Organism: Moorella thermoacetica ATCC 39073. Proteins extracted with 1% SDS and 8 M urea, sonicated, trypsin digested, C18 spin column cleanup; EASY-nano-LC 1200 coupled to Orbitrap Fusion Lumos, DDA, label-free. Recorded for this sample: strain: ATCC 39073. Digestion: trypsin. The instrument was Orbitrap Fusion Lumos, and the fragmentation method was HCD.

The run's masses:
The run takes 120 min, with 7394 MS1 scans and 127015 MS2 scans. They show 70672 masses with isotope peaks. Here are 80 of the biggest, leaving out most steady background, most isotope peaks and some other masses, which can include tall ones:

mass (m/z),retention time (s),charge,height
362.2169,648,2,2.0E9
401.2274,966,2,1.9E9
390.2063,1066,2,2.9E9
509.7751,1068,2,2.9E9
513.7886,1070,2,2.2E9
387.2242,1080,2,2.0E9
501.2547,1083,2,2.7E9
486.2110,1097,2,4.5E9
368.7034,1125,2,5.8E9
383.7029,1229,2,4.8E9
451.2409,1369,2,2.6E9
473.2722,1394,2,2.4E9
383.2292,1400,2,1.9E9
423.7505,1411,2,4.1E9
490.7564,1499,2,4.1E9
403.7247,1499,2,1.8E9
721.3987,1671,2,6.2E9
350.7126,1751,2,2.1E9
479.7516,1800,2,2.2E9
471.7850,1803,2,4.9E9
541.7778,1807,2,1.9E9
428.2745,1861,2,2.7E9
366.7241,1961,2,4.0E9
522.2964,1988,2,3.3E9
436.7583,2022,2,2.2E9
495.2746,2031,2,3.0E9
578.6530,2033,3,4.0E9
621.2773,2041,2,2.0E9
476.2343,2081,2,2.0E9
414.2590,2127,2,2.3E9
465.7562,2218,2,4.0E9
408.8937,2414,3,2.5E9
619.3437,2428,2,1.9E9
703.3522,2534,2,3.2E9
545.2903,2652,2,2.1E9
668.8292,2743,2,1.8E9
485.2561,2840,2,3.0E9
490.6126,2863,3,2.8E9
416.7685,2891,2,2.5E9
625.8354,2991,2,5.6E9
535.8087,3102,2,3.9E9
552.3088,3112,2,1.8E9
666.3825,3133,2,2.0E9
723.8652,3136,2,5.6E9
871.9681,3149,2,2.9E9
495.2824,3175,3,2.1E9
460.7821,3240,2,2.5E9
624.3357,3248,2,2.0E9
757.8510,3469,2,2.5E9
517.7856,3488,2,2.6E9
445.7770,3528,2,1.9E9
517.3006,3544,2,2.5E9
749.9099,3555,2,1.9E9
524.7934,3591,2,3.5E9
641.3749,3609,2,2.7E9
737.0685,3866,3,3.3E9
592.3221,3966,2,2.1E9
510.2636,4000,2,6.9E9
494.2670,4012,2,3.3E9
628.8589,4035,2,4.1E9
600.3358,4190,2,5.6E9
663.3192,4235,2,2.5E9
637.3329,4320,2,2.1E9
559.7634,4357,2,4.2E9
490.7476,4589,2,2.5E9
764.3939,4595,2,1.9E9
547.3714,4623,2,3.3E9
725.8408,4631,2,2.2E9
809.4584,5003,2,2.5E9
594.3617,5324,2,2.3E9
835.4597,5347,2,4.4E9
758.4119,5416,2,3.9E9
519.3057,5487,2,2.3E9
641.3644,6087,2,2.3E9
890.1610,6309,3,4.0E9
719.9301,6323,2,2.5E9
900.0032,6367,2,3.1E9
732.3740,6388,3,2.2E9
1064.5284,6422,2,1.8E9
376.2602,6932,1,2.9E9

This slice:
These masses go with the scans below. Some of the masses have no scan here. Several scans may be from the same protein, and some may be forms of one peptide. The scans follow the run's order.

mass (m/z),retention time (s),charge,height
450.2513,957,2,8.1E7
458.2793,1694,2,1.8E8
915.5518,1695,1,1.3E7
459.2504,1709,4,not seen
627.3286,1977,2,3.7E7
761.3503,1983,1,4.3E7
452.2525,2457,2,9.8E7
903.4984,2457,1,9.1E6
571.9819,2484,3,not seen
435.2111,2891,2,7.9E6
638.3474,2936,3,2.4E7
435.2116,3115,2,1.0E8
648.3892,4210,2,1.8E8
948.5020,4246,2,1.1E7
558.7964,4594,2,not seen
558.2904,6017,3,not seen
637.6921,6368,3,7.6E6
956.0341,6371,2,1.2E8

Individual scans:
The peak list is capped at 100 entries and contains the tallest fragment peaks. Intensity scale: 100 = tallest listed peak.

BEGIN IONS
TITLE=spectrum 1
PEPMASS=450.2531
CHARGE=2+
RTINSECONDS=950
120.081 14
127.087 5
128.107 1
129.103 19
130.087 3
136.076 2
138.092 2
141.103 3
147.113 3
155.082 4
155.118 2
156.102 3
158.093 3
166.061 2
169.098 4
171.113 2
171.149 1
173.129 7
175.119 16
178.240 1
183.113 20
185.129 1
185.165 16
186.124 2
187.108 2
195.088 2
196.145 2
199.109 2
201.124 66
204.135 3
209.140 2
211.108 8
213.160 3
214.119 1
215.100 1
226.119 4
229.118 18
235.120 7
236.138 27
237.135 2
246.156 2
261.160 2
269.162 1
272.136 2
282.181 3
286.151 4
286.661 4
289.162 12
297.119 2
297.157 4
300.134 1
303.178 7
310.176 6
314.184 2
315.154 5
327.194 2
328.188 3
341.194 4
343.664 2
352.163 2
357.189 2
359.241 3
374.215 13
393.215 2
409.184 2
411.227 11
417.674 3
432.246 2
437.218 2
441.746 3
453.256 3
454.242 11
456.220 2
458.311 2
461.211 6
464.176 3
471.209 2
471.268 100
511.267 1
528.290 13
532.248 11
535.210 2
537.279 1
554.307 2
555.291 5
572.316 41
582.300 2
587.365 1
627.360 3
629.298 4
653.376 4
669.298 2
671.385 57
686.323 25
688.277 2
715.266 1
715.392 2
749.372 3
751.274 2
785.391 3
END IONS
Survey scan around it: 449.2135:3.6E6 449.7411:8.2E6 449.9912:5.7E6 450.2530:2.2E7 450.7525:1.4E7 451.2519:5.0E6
Call: EVVTPAGAR
Estimated confidence: 0.99
Source protein: AIR synthase related protein-like protein (Moth_0697, Q2RKM3)
Interpreted peaks:
* 175.119 = y1+
* 246.156 = y2+
* 303.178 = y3+
* 374.215 = y4+
* 471.268 = y5+
* 236.138 = y5++
* 572.316 = y6+
* 286.661 = y6++
* 671.385 = y7+
* 229.118 = b2+
* 328.188 = b3+
* 158.093 = y1-NH3+
* 286.151 = y3-NH3+
* 357.189 = y4-NH3+
* 454.242 = y5-NH3+
* 554.307 = y6-H2O+
* 555.291 = y6-NH3+
* 653.376 = y7-H2O+
* 327.194 = y7-H2O++
* 211.108 = b2-H2O+
* 310.176 = b3-H2O+
* 411.227 = b4-H2O+
* 201.124 = a2+
* 141.103 = int. PA-CO
* 169.098 = int. PA
* 171.113 = int. TP-CO
* 199.109 = int. TP
* 226.119 = int. PAG
* 297.157 = int. PAGA
Further peaks fit a co-eluting peptide: LVGPAGDNR/2 at m/z 449.74, with b2+ 213.160, y2+ 289.162, y4+ 461.211, y5+ 532.248, y6+ 629.298, y7+ 686.323, y8+ 785.391

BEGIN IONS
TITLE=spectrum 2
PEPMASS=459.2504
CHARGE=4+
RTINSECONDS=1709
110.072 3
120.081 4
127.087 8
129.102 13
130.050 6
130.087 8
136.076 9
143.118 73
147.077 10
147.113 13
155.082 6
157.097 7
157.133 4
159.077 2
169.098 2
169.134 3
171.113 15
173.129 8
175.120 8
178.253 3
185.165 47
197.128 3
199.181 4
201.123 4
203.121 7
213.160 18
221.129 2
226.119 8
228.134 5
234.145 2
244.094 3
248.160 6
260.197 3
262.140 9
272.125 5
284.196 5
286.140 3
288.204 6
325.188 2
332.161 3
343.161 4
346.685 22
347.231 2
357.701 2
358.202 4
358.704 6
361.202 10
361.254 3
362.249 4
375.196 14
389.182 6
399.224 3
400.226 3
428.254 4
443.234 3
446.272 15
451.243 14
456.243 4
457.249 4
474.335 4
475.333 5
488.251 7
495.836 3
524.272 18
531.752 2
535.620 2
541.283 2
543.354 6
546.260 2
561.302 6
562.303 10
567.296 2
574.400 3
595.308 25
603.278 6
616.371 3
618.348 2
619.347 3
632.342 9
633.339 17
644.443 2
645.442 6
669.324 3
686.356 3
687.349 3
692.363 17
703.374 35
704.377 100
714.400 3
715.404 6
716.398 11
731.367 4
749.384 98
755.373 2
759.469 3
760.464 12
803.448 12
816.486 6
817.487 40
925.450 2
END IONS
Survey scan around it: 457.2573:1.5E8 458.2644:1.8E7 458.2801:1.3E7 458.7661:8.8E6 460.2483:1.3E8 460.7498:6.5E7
Call: none found

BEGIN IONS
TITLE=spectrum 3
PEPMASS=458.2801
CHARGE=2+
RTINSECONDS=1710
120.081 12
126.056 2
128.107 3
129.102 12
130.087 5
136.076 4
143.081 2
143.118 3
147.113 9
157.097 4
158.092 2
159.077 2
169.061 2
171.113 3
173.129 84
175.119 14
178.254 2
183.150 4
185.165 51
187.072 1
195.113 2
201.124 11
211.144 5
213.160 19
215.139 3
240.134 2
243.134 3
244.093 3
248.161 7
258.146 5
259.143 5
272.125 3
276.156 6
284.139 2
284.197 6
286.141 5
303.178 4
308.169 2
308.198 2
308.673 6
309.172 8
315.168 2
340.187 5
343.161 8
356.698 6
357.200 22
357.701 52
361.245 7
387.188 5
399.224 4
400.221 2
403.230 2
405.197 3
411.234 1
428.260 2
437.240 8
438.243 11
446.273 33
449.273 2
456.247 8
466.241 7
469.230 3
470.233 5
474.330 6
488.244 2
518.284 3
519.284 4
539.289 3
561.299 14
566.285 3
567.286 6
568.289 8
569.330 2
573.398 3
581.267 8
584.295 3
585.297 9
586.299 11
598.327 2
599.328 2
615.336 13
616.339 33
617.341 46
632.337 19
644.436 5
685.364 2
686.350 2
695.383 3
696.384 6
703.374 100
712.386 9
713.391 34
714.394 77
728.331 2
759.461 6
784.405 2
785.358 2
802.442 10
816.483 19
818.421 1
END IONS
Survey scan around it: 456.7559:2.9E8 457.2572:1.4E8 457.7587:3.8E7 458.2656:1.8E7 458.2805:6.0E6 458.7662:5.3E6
Call: VGDAVIITK
Estimated confidence: 0.90
Source protein: AIR synthase related protein-like protein (Moth_0697, Q2RKM3)
Interpreted peaks:
* 147.113 = y1+
* 248.161 = y2+
* 361.245 = y3+
* 474.330 = y4+
* 573.398 = y5+
* 644.436 = y6+
* 759.461 = y7+
* 816.483 = y8+
* 157.097 = b2+
* 272.125 = b3+
* 343.161 = b4+
* 130.087 = y1-NH3+
* 129.102 = a2+
* 315.168 = a4+
* 449.273 = prec-H2O++
Further peaks fit a co-eluting peptide: SLPPLEEK/2 at m/z 456.76, with b2+ 201.124, y2+ 276.156, y3+ 405.197, y4+ 518.284, y5+ 615.336, y6+ 712.386

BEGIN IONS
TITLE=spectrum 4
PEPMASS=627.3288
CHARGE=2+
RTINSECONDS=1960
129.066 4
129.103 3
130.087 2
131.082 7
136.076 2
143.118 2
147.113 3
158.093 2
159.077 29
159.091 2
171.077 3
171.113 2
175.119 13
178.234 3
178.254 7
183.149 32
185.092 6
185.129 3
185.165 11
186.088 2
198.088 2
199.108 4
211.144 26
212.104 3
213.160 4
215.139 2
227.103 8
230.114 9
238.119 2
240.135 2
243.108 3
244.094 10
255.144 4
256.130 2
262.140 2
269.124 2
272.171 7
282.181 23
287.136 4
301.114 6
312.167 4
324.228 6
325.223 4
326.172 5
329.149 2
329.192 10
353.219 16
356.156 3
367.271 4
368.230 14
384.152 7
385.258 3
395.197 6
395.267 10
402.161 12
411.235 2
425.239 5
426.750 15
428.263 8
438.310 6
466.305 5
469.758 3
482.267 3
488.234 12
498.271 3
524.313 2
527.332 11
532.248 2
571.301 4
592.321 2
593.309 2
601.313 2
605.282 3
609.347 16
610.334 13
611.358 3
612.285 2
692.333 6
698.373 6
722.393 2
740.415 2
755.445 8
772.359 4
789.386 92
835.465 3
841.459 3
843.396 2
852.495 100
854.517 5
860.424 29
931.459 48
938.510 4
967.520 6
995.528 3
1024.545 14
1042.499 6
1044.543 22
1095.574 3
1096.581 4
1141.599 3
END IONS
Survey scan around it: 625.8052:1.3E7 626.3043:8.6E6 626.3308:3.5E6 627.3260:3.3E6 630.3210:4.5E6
Call: TGAGDPEVVVGPR
Estimated confidence: 0.99
Source protein: AIR synthase related protein-like protein (Moth_0697, Q2RKM3)
Interpreted peaks:
* 175.119 = y1+
* 272.171 = y2+
* 329.192 = y3+
* 428.263 = y4+
* 527.332 = y5+
* 755.445 = y7+
* 852.495 = y8+
* 426.750 = y8++
* 967.520 = y9+
* 1024.545 = y10+
* 1095.574 = y11+
* 159.077 = b2+
* 230.114 = b3+
* 287.136 = b4+
* 402.161 = b5+
* 158.093 = y1-NH3+
* 255.144 = y2-NH3+
* 312.167 = y3-NH3+
* 411.235 = y4-NH3+
* 835.465 = y8-NH3+
* 212.104 = b3-H2O+
* 269.124 = b4-H2O+
* 384.152 = b5-H2O+
* 131.082 = a2+
* 186.088 = int. GAG
* 244.094 = int. AGD
* 301.114 = int. GAGD
* 326.172 = int. PEV
* 353.219 = int. VVGP
* 425.239 = int. PEVV
* 1096.581 = y11+ iso1

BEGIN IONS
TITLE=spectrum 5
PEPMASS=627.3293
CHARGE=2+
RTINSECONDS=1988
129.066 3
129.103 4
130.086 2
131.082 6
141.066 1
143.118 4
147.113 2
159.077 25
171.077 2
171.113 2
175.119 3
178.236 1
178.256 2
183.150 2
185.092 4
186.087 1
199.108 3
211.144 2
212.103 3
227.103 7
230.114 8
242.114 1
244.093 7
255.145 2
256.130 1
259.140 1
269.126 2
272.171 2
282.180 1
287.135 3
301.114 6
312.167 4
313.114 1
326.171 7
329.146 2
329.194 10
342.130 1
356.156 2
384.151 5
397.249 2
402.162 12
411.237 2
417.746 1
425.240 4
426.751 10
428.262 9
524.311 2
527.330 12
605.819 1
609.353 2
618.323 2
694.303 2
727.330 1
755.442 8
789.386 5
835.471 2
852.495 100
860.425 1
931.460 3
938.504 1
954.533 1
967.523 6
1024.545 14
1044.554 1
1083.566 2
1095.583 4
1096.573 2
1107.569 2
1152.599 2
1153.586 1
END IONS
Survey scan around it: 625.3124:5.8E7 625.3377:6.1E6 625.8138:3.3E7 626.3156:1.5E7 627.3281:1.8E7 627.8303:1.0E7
The same precursor as scan 4 and at about the same time. The peaks in common include scan 4's y4+, y5+, y7+, y8+, y8++, y9+, y10+ and y11+.
Call: TGAGDPEVVVGPR
Estimated confidence: 0.99
Source protein: AIR synthase related protein-like protein (Moth_0697, Q2RKM3)
Interpreted peaks:
* 175.119 = y1+
* 272.171 = y2+
* 329.194 = y3+
* 428.262 = y4+
* 527.330 = y5+
* 755.442 = y7+
* 852.495 = y8+
* 426.751 = y8++
* 967.523 = y9+
* 1024.545 = y10+
* 1095.583 = y11+
* 1152.599 = y12+
* 159.077 = b2+
* 230.114 = b3+
* 287.135 = b4+
* 402.162 = b5+
* 727.330 = b8+
* 255.145 = y2-NH3+
* 312.167 = y3-NH3+
* 411.237 = y4-NH3+
* 835.471 = y8-NH3+
* 417.746 = y8-H2O++
* 141.066 = b2-H2O+
* 212.103 = b3-H2O+
* 269.126 = b4-H2O+
* 384.151 = b5-H2O+
* 131.082 = a2+
* 259.140 = a4+
* 618.323 = prec-H2O++
* 129.066 = int. GA
* 186.087 = int. GAG
* 199.108 = int. PE-CO
* 227.103 = int. PE
* 244.093 = int. AGD
* 301.114 = int. GAGD
* 326.171 = int. PEV
* 342.130 = int. DPE
* 425.240 = int. PEVV
* 524.311 = int. PEVVV

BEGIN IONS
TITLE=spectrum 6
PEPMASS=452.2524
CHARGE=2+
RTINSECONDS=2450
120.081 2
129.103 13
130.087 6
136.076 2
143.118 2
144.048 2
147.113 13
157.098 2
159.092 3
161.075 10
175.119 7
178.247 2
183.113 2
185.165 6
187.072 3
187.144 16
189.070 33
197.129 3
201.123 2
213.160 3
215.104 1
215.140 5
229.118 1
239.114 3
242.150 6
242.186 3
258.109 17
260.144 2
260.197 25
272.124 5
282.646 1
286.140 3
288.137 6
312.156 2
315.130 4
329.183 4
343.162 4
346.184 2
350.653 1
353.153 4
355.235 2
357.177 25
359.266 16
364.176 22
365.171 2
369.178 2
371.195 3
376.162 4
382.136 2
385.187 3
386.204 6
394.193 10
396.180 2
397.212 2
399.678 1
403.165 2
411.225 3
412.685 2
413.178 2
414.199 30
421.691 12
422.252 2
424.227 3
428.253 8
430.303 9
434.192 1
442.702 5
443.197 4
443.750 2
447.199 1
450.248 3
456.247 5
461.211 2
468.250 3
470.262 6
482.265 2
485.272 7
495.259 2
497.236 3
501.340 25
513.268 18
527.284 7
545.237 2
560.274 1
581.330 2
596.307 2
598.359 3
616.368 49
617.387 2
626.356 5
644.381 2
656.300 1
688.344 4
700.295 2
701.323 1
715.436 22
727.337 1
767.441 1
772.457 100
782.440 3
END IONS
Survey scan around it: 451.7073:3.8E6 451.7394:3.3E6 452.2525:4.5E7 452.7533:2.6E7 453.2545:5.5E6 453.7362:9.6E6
Call: MGVDAAVLK
Estimated confidence: 0.99
Source protein: AIR synthase related protein-like protein (Moth_0697, Q2RKM3)
Interpreted peaks:
* 147.113 = y1+
* 260.197 = y2+
* 359.266 = y3+
* 430.303 = y4+
* 501.340 = y5+
* 616.368 = y6+
* 715.436 = y7+
* 772.457 = y8+
* 189.070 = b2+
* 288.137 = b3+
* 403.165 = b4+
* 545.237 = b6+
* 129.103 = y1-H2O+
* 130.087 = y1-NH3+
* 242.186 = y2-H2O+
* 598.359 = y6-H2O+
* 161.075 = a2+
* 260.144 = a3+
* 157.098 = int. GV
* 185.165 = int. VL-CO
* 187.072 = int. DA
* 213.160 = int. VL
* 215.104 = int. VD
* 242.150 = int. AAV
* 258.109 = int. DAA
* 272.124 = int. GVD
* 286.140 = int. VDA
* 343.162 = int. GVDA
* 355.235 = int. AAVL
* 357.177 = int. VDAA

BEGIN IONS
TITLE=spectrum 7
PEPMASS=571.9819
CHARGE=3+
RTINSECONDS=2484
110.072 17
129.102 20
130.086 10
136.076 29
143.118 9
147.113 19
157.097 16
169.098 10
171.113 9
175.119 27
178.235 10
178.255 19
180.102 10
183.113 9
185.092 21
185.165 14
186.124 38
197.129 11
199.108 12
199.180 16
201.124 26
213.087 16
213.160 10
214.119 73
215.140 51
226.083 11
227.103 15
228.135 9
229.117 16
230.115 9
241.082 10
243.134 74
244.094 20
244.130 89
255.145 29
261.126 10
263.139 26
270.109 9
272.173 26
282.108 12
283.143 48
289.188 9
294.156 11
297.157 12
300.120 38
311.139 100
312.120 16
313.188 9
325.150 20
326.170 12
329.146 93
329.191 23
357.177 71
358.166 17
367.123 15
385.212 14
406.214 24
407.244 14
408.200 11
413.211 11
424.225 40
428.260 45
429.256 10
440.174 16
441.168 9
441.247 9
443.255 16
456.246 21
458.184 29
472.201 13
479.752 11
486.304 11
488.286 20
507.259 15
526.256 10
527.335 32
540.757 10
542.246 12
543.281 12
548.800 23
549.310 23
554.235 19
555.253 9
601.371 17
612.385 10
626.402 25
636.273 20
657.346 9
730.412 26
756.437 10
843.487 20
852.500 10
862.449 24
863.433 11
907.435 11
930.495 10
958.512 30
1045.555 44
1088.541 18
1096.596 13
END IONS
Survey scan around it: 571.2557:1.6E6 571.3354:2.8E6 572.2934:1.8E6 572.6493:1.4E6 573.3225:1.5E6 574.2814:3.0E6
Relative to scan 5, the neutral mass is about 460.28 Da heavier. Shared peaks include that scan's y1+, y2+, y3+, y4+, y5+ and y8+. Moved by the same mass: that scan's b5+ to 862.449 (b9+ here).
Call: ILPHTGAGDPEVVVGPR
Estimated confidence: 0.90
Source protein: AIR synthase related protein-like protein (Moth_0697, Q2RKM3)
Interpreted peaks:
* 175.119 = y1+
* 272.173 = y2+
* 329.191 = y3+
* 428.260 = y4+
* 527.335 = y5+
* 626.402 = y6+
* 852.500 = y8+
* 862.449 = b9+
* 1088.541 = b11+
* 255.145 = y2-NH3+
* 199.180 = a2+
* 110.072 = imm. H

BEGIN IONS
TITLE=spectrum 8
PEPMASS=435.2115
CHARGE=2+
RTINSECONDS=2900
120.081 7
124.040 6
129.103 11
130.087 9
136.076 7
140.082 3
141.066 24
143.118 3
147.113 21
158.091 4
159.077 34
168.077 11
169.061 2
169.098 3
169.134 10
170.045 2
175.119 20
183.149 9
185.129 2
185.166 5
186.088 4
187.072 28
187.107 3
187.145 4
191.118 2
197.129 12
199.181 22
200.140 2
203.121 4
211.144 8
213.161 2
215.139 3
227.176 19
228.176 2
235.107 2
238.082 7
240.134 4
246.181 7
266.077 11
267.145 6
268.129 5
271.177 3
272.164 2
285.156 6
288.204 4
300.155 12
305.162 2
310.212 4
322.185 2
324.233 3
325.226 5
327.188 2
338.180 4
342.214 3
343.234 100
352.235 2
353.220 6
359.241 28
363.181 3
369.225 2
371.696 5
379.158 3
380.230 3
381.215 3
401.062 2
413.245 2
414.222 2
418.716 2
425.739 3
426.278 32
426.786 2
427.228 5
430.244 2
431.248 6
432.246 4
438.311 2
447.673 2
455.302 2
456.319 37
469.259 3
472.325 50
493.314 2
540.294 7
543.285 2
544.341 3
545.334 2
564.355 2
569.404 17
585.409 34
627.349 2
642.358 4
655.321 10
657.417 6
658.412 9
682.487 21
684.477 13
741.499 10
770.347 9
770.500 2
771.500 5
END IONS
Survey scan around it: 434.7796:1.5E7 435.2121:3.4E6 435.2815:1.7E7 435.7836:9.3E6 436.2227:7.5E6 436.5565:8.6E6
Call: VDDAFFR
Estimated confidence: 0.90
Source protein: AIR synthase related protein-like protein (Moth_0697, Q2RKM3)
Interpreted peaks:
* 175.119 = y1+
* 322.185 = y2+
* 469.259 = y3+
* 540.294 = y4+
* 655.321 = y5+
* 770.347 = y6+
* 158.091 = y1-NH3+
* 305.162 = y2-NH3+
* 187.107 = a2+
* 120.081 = imm. F
Further peaks fit a co-eluting peptide: GELIIPVK/2 at m/z 434.78, with y1+ 147.113, b2+ 187.072, y2+ 246.181, b3+ 300.155, y3+ 343.234, y4+ 456.319, y5+ 569.404, y6+ 682.487

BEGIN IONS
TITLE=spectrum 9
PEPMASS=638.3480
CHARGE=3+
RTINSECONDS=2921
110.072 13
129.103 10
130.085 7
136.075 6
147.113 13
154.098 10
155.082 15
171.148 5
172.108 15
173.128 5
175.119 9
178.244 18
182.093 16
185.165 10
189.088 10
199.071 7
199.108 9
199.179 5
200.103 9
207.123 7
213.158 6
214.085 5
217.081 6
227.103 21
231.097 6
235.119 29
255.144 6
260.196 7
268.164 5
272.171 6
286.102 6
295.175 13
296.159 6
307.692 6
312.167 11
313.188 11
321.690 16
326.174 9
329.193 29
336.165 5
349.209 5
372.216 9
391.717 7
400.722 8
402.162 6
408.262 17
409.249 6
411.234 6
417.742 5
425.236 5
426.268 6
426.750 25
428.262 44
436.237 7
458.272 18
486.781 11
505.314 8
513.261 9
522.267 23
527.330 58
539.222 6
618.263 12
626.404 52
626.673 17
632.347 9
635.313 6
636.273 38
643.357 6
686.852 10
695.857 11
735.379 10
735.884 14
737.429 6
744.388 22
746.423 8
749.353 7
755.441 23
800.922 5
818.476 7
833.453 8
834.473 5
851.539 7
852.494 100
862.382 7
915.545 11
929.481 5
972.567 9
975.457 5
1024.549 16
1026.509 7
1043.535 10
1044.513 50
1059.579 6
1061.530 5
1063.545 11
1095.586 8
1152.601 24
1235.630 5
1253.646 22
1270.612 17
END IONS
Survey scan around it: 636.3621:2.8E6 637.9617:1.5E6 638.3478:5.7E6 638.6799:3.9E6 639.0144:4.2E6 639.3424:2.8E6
Relative to scan 7, the neutral mass is about 199.10 Da heavier. The peaks in common include scan 7's y1+, y2+, y3+, y4+, y5+, y6+ and y8+. Moved by the same mass: that scan's b9+ to 1061.530 (b11+ here).
Call: QAILPHTGAGDPEVVVGPR
Estimated confidence: 0.99
Source protein: AIR synthase related protein-like protein (Moth_0697, Q2RKM3)
Interpreted peaks:
* 175.119 = y1+
* 272.171 = y2+
* 329.193 = y3+
* 428.262 = y4+
* 527.330 = y5+
* 626.404 = y6+
* 755.441 = y7+
* 852.494 = y8+
* 426.750 = y8++
* 1024.549 = y10+
* 1095.586 = y11+
* 1152.601 = y12+
* 1253.646 = y13+
* 695.857 = y14++
* 744.388 = y15++
* 800.922 = y16++
* 200.103 = b2+
* 313.188 = b3+
* 426.268 = b4+
* 1061.530 = b11+
* 255.144 = y2-NH3+
* 312.167 = y3-NH3+
* 411.234 = y4-NH3+
* 737.429 = y7-H2O+
* 834.473 = y8-H2O+
* 417.742 = y8-H2O++
* 1235.630 = y13-H2O+
* 686.852 = y14-H2O++
* 735.379 = y15-H2O++
* 182.093 = b2-H2O+
* 295.175 = b3-H2O+
* 296.159 = b3-NH3+
* 408.262 = b4-H2O+
* 409.249 = b4-NH3+
* 505.314 = b5-H2O+
* 643.357 = b6-NH3+
* 321.690 = b6-H2O++
* 372.216 = b7-H2O++
* 400.722 = b8-H2O++
* 436.237 = b9-H2O++
* 929.481 = b10-NH3+
* 1043.535 = b11-H2O+
* 1044.513 = b11-NH3+
* 522.267 = b11-H2O++
* 1270.612 = b13-NH3+
* 635.313 = b13-H2O++
* 172.108 = a2+
* 632.347 = prec-H2O+++
* 155.082 = int. GP
* 199.108 = int. PE-CO
* 207.123 = int. PH-CO
* 227.103 = int. PE
* 235.119 = int. PH
* 326.174 = int. PEV
* 336.165 = int. PHT
* 110.072 = imm. H
* 735.884 = y15-H2O++ iso1

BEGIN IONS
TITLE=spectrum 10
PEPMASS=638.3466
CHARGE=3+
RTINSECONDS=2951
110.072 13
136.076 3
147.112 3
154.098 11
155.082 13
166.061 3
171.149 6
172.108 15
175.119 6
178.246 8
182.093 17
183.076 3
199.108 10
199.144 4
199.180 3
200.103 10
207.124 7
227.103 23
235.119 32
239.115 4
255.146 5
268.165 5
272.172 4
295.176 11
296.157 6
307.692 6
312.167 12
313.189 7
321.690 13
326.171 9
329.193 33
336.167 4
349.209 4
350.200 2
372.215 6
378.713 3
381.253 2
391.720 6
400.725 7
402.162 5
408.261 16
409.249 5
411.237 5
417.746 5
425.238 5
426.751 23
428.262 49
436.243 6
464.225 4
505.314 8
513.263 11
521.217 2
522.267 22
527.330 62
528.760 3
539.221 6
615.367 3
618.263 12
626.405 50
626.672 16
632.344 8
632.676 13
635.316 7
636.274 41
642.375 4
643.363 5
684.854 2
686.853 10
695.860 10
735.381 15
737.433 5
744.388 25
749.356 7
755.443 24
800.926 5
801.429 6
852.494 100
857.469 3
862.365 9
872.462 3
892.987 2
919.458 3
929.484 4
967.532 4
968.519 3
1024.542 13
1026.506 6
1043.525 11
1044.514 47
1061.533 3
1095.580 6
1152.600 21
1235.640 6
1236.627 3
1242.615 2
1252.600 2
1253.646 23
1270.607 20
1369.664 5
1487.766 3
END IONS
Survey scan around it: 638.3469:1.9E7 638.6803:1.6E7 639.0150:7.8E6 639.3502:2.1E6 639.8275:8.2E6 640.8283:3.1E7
Same precursor as scan 9 and at about the same time. Shared peaks include scan 9's y8++, y10+, y11+, y12+, y13+, y14++, y15++ and y16++.
Call: QAILPHTGAGDPEVVVGPR
Estimated confidence: 0.99
Source protein: AIR synthase related protein-like protein (Moth_0697, Q2RKM3)
Interpreted peaks:
* 175.119 = y1+
* 272.172 = y2+
* 329.193 = y3+
* 428.262 = y4+
* 527.330 = y5+
* 755.443 = y7+
* 852.494 = y8+
* 426.751 = y8++
* 1024.542 = y10+
* 1095.580 = y11+
* 1152.600 = y12+
* 1253.646 = y13+
* 695.860 = y14++
* 1487.766 = y15+
* 744.388 = y15++
* 800.926 = y16++
* 857.469 = y17++
* 892.987 = y18++
* 200.103 = b2+
* 313.189 = b3+
* 1061.533 = b11+
* 255.146 = y2-NH3+
* 312.167 = y3-NH3+
* 411.237 = y4-NH3+
* 737.433 = y7-H2O+
* 417.746 = y8-H2O++
* 1235.640 = y13-H2O+
* 1236.627 = y13-NH3+
* 686.853 = y14-H2O++
* 735.381 = y15-H2O++
* 182.093 = b2-H2O+
* 183.076 = b2-NH3+
* 295.176 = b3-H2O+
* 296.157 = b3-NH3+
* 408.261 = b4-H2O+
* 409.249 = b4-NH3+
* 505.314 = b5-H2O+
* 642.375 = b6-H2O+
* 643.363 = b6-NH3+
* 321.690 = b6-H2O++
* 372.215 = b7-H2O++
* 801.429 = b8-NH3+
* 400.725 = b8-H2O++
* 872.462 = b9-NH3+
* 436.243 = b9-H2O++
* 929.484 = b10-NH3+
* 1043.525 = b11-H2O+
* 1044.514 = b11-NH3+
* 522.267 = b11-H2O++
* 1270.607 = b13-NH3+
* 635.316 = b13-H2O++
* 1369.664 = b14-NH3+
* 684.854 = b14-H2O++
* 172.108 = a2+
* 632.344 = prec-H2O+++
* 632.676 = prec-NH3+++
* 155.082 = int. GP
* 171.149 = int. VV-CO
* 199.108 = int. PE-CO
* 199.144 = int. VV
* 207.124 = int. PH-CO
* 227.103 = int. PE
* 235.119 = int. PH
* 239.115 = int. HT
* 326.171 = int. PEV
* 336.167 = int. PHT
* 425.238 = int. PEVV
* 464.225 = int. PHTGA
* 110.072 = imm. H

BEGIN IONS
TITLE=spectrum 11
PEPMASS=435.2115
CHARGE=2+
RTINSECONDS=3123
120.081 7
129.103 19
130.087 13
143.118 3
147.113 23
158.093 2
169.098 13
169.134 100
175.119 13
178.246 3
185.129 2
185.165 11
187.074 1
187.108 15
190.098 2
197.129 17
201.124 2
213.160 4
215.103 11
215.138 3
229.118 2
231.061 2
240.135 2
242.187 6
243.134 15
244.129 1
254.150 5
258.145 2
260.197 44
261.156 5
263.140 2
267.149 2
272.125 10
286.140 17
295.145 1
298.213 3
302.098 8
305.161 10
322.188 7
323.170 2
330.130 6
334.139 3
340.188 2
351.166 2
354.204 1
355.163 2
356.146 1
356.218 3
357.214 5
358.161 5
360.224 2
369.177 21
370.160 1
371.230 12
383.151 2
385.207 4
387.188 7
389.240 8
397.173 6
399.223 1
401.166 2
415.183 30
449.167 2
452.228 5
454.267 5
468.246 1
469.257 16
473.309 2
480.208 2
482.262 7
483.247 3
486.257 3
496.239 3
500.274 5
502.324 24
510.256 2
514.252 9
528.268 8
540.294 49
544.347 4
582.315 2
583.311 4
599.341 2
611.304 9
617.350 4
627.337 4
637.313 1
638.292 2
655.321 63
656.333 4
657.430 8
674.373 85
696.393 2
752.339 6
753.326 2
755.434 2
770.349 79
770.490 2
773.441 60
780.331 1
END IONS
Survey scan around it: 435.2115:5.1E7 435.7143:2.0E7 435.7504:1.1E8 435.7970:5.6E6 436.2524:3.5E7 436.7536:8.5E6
Same precursor as scan 8, but 4 min later. Recurring here: scan 8's y1+, y2+, y3+, y4+, y5+ and y6+.
Call: VDDAFFR
Estimated confidence: 0.99
Source protein: AIR synthase related protein-like protein (Moth_0697, Q2RKM3)
Interpreted peaks:
* 175.119 = y1+
* 322.188 = y2+
* 469.257 = y3+
* 540.294 = y4+
* 655.321 = y5+
* 770.349 = y6+
* 215.103 = b2+
* 330.130 = b3+
* 401.166 = b4+
* 158.093 = y1-NH3+
* 305.161 = y2-NH3+
* 452.228 = y3-NH3+
* 637.313 = y5-H2O+
* 638.292 = y5-NH3+
* 752.339 = y6-H2O+
* 753.326 = y6-NH3+
* 187.108 = a2+
* 302.098 = int. DDA
* 334.139 = int. DAF
* 449.167 = int. DDAF
* 120.081 = imm. F
Further peaks fit a co-eluting peptide: VLLALVNK/2 at m/z 435.29, with y1+ 147.113, b2+ 213.160, y2+ 261.156, y3+ 360.224, y4+ 473.309, y5+ 544.347, y6+ 657.430

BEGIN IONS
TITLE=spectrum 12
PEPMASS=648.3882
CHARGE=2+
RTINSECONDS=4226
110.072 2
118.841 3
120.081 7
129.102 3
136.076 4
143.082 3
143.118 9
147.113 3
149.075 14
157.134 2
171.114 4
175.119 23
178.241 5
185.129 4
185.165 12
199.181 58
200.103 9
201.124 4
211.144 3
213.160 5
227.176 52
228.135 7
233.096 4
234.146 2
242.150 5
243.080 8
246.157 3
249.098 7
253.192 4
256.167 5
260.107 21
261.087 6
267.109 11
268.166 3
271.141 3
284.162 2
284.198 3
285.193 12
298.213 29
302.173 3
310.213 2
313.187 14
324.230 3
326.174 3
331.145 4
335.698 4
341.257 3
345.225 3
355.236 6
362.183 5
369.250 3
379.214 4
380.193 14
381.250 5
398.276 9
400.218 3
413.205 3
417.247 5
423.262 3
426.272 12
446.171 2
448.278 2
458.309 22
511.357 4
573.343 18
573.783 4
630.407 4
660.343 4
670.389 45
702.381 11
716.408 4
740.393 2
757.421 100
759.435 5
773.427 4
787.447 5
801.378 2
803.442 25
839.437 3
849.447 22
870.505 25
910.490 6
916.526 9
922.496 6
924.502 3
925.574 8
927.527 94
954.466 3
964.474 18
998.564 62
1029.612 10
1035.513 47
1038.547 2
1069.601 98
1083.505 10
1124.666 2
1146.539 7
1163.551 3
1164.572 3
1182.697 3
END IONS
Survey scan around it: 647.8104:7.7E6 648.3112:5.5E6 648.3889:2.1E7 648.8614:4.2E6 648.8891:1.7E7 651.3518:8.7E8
Call: LLAAGISPDLVAR
Estimated confidence: 0.99
Source protein: AIR synthase related protein-like protein (Moth_0697, Q2RKM3)
Interpreted peaks:
* 175.119 = y1+
* 246.157 = y2+
* 345.225 = y3+
* 458.309 = y4+
* 670.389 = y6+
* 335.698 = y6++
* 757.421 = y7+
* 379.214 = y7++
* 870.505 = y8+
* 927.527 = y9+
* 998.564 = y10+
* 1069.601 = y11+
* 227.176 = b2+
* 298.213 = b3+
* 369.250 = b4+
* 426.272 = b5+
* 740.393 = y7-NH3+
* 199.181 = a2+
* 341.257 = a4+
* 398.276 = a5+
* 143.082 = int. AA
* 143.118 = int. GI-CO
* 157.134 = int. LA-CO
* 171.114 = int. GI
* 185.129 = int. LA
* 185.165 = int. LV-CO
* 200.103 = int. AAG
* 201.124 = int. IS
* 213.160 = int. LV
* 242.150 = int. AGI
* 256.167 = int. LAA
* 284.198 = int. LVA
* 313.187 = int. LAAG
* 326.174 = int. PDL
* 413.205 = int. ISPD
Further peaks fit a co-eluting peptide: MQADFEGVLER/2 at m/z 647.81, with b2+ 260.107, b3+ 331.145, y3+ 417.247, b4+ 446.171, y6+ 702.381, y7+ 849.447, y8+ 964.474, y9+ 1035.513

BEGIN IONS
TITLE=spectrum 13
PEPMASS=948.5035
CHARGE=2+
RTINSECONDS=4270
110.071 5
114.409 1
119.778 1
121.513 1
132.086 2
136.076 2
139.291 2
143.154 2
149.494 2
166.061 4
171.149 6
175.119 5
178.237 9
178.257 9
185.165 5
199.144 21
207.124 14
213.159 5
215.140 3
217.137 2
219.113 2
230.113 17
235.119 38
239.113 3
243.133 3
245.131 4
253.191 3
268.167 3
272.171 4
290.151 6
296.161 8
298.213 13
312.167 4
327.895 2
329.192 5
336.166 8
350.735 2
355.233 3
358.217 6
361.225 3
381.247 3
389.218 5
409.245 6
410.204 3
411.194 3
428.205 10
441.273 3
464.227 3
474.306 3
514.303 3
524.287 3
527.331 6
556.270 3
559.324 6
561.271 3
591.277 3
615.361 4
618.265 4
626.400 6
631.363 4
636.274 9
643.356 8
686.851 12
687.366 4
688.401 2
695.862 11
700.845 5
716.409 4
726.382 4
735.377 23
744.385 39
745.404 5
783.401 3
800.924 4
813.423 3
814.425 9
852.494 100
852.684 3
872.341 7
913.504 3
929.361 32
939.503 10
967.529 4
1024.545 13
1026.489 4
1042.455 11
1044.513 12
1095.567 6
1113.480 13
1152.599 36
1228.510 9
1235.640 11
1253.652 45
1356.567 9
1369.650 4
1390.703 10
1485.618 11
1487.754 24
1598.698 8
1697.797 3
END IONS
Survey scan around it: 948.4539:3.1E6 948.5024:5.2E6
Compared with scan 10, this peptide measures about 17.03 Da lighter. Shared peaks include scan 10's y10+, y11+, y12+, y13+, y14++, y15+, y15++ and y16++. Shifted by that mass: that scan's b3+ to 296.161, b11+ to 1044.513.
Call: (pyro)-QAILPHTGAGDPEVVVGPR
Estimated confidence: 0.99
Source protein: AIR synthase related protein-like protein (Moth_0697, Q2RKM3)
Interpreted peaks:
* 175.119 = y1+
* 272.171 = y2+
* 329.192 = y3+
* 527.331 = y5+
* 626.400 = y6+
* 852.494 = y8+
* 967.529 = y9+
* 1024.545 = y10+
* 1095.567 = y11+
* 1152.599 = y12+
* 1253.652 = y13+
* 1390.703 = y14+
* 695.862 = y14++
* 1487.754 = y15+
* 744.385 = y15++
* 800.924 = y16++
* 296.161 = b3+
* 409.245 = b4+
* 643.356 = b6+
* 1044.513 = b11+
* 312.167 = y3-NH3+
* 1235.640 = y13-H2O+
* 686.851 = y14-H2O++
* 735.377 = y15-H2O++
* 726.382 = b7-H2O+
* 783.401 = b8-H2O+
* 1026.489 = b11-H2O+
* 268.167 = a3+
* 381.247 = a4+
* 615.361 = a6+
* 939.503 = prec-H2O++
* 171.149 = int. VV-CO
* 199.144 = int. VV
* 207.124 = int. PH-CO
* 230.113 = int. TGA
* 235.119 = int. PH
* 239.113 = int. HT
* 298.213 = int. AIL
* 336.166 = int. PHT
* 355.233 = int. VVVG
* 464.227 = int. PHTGA
* 110.071 = imm. H

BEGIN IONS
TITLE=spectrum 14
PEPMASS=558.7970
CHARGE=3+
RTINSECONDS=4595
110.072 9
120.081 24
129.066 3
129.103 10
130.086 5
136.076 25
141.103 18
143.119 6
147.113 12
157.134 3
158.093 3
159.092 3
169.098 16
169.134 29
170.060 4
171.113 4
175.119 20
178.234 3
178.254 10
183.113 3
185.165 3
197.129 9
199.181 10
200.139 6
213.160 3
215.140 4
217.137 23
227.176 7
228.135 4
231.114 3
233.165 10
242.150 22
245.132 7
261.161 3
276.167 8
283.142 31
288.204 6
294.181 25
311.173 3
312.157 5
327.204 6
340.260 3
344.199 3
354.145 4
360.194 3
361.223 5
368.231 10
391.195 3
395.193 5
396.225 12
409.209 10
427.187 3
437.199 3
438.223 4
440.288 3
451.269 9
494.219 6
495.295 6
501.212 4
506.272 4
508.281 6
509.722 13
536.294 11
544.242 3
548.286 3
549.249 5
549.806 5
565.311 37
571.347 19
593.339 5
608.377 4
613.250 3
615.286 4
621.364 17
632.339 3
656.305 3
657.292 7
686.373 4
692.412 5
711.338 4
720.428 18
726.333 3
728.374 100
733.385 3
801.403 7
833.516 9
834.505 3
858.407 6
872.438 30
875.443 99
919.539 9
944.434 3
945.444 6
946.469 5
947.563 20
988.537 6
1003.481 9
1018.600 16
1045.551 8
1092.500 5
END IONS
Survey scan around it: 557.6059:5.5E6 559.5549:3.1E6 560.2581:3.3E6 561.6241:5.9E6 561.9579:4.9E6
Call: no reliable match
A peptide near this m/z would explain some peaks: AGLFYNYIR/2 at m/z 558.80, with b2+ 129.066, y1+ 175.119, b3+ 242.150, y2+ 288.204, y3+ 451.269, y4+ 565.311, y5+ 728.374, y6+ 875.443, y8+ 1045.551

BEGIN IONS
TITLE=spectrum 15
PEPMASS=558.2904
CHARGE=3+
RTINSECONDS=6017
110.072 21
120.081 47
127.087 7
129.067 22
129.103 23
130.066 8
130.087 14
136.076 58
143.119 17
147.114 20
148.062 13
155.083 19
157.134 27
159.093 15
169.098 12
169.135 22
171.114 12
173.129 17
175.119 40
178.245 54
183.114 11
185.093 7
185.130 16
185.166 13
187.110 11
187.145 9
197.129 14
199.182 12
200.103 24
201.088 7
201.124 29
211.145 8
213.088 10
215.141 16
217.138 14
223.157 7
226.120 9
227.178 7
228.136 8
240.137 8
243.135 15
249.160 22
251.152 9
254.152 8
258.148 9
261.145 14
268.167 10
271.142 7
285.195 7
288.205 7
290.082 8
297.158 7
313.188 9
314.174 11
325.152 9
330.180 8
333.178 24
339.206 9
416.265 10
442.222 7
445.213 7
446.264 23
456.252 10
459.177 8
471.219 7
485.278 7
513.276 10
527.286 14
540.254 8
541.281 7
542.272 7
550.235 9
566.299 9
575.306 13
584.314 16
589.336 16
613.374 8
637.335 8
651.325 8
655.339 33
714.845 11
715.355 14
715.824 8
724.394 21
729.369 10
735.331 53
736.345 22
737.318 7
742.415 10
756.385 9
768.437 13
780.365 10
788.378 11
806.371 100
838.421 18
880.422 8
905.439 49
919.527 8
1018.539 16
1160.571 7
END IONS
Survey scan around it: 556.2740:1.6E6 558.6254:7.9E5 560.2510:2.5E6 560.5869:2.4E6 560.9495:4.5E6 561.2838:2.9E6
Call: GAAIEAAALVAC(cam)ELGEK
Estimated confidence: 0.99
Source protein: AIR synthase related protein-like protein (Moth_0697, Q2RKM3)
Interpreted peaks:
* 147.114 = y1+
* 333.178 = y3+
* 446.264 = y4+
* 575.306 = y5+
* 735.331 = y6+
* 806.371 = y7+
* 905.439 = y8+
* 1018.539 = y9+
* 129.067 = b2+
* 200.103 = b3+
* 313.188 = b4+
* 442.222 = b5+
* 513.276 = b6+
* 584.314 = b7+
* 655.339 = b8+
* 768.437 = b9+
* 129.103 = y1-H2O+
* 130.087 = y1-NH3+
* 258.148 = y2-H2O+
* 130.066 = y2-NH3++
* 566.299 = b7-H2O+
* 637.335 = b8-H2O+
* 285.195 = a4+
* 314.174 = int. AIE

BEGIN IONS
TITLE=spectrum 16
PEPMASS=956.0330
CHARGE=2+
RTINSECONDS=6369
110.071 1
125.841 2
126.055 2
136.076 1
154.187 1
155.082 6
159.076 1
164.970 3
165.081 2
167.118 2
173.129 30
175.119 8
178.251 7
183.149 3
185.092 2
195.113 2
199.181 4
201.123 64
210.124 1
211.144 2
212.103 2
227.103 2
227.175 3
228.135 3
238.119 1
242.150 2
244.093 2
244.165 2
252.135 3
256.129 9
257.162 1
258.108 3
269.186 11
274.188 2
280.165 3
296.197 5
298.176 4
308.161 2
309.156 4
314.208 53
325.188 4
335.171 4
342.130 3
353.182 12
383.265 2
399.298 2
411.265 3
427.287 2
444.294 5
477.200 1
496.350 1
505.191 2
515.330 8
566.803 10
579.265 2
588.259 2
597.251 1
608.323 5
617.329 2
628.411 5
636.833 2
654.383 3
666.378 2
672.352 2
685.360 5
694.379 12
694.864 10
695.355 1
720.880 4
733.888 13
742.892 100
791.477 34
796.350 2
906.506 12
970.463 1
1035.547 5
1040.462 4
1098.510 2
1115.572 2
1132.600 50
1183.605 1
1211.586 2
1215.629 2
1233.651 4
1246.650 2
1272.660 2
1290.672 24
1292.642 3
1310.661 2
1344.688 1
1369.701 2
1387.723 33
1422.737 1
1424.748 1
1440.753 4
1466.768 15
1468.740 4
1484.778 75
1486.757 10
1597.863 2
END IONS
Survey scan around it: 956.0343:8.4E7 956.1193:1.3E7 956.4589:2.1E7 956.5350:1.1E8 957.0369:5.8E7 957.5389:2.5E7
Call: SLLLPPGTPEDYIAGLVR
Estimated confidence: 0.99
Source protein: AIR synthase related protein-like protein (Moth_0697, Q2RKM3)
Interpreted peaks:
* 175.119 = y1+
* 274.188 = y2+
* 444.294 = y4+
* 515.330 = y5+
* 628.411 = y6+
* 791.477 = y7+
* 906.506 = y8+
* 1035.547 = y9+
* 1132.600 = y10+
* 566.803 = y10++
* 1233.651 = y11+
* 617.329 = y11++
* 1290.672 = y12+
* 1387.723 = y13+
* 1484.778 = y14+
* 742.892 = y14++
* 1597.863 = y15+
* 201.123 = b2+
* 314.208 = b3+
* 257.162 = y2-NH3+
* 1115.572 = y10-NH3+
* 1215.629 = y11-H2O+
* 608.323 = y11-H2O++
* 1272.660 = y12-H2O+
* 636.833 = y12-H2O++
* 1369.701 = y13-H2O+
* 685.360 = y13-H2O++
* 1466.768 = y14-H2O+
* 733.888 = y14-H2O++
* 296.197 = b3-H2O+
* 173.129 = a2+
* 155.082 = int. PG
* 159.076 = int. GT
* 167.118 = int. PP-CO
* 183.149 = int. LP-CO
* 195.113 = int. PP
* 199.181 = int. LL-CO
* 211.144 = int. LP
* 227.103 = int. PE
* 227.175 = int. LL
* 238.119 = int. PGT-H2O
* 242.150 = int. IAG
* 252.135 = int. PPG
* 256.129 = int. PGT
* 342.130 = int. PED
* 353.182 = int. PPGT
* 505.191 = int. PEDY
* 597.251 = int. PGTPED
* 136.076 = imm. Y

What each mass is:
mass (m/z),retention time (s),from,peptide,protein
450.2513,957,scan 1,EVVTPAGAR,AIR synthase related protein-like protein (Q2RKM3)
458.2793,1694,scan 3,VGDAVIITK,AIR synthase related protein-like protein (Q2RKM3)
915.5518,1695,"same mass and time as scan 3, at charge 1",VGDAVIITK,AIR synthase related protein-like protein (Q2RKM3)
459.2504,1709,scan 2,not assigned,-
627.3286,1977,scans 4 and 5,TGAGDPEVVVGPR,AIR synthase related protein-like protein (Q2RKM3)
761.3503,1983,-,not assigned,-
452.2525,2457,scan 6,MGVDAAVLK,AIR synthase related protein-like protein (Q2RKM3)
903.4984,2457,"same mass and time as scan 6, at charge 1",MGVDAAVLK,AIR synthase related protein-like protein (Q2RKM3)
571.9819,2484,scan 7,ILPHTGAGDPEVVVGPR,AIR synthase related protein-like protein (Q2RKM3)
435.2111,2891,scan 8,VDDAFFR,AIR synthase related protein-like protein (Q2RKM3)
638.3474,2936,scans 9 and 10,QAILPHTGAGDPEVVVGPR,AIR synthase related protein-like protein (Q2RKM3)
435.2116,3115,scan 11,VDDAFFR,AIR synthase related protein-like protein (Q2RKM3)
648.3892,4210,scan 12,LLAAGISPDLVAR,AIR synthase related protein-like protein (Q2RKM3)
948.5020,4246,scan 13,(pyro)-QAILPHTGAGDPEVVVGPR,AIR synthase related protein-like protein (Q2RKM3)
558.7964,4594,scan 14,not assigned,-
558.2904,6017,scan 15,GAAIEAAALVAC(cam)ELGEK,AIR synthase related protein-like protein (Q2RKM3)
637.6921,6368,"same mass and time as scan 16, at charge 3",SLLLPPGTPEDYIAGLVR,AIR synthase related protein-like protein (Q2RKM3)
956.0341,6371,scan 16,SLLLPPGTPEDYIAGLVR,AIR synthase related protein-like protein (Q2RKM3)

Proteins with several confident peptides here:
- Scans 1, 3, 4, 5, 6, 7, 8, 9, 10, 11, 12, 13, 15 and 16: 10 peptides of AIR synthase related protein-like protein (Moth_0697, Q2RKM3). These scans cover residues 5-39, 88-105 and 145-192 of its 528 residues.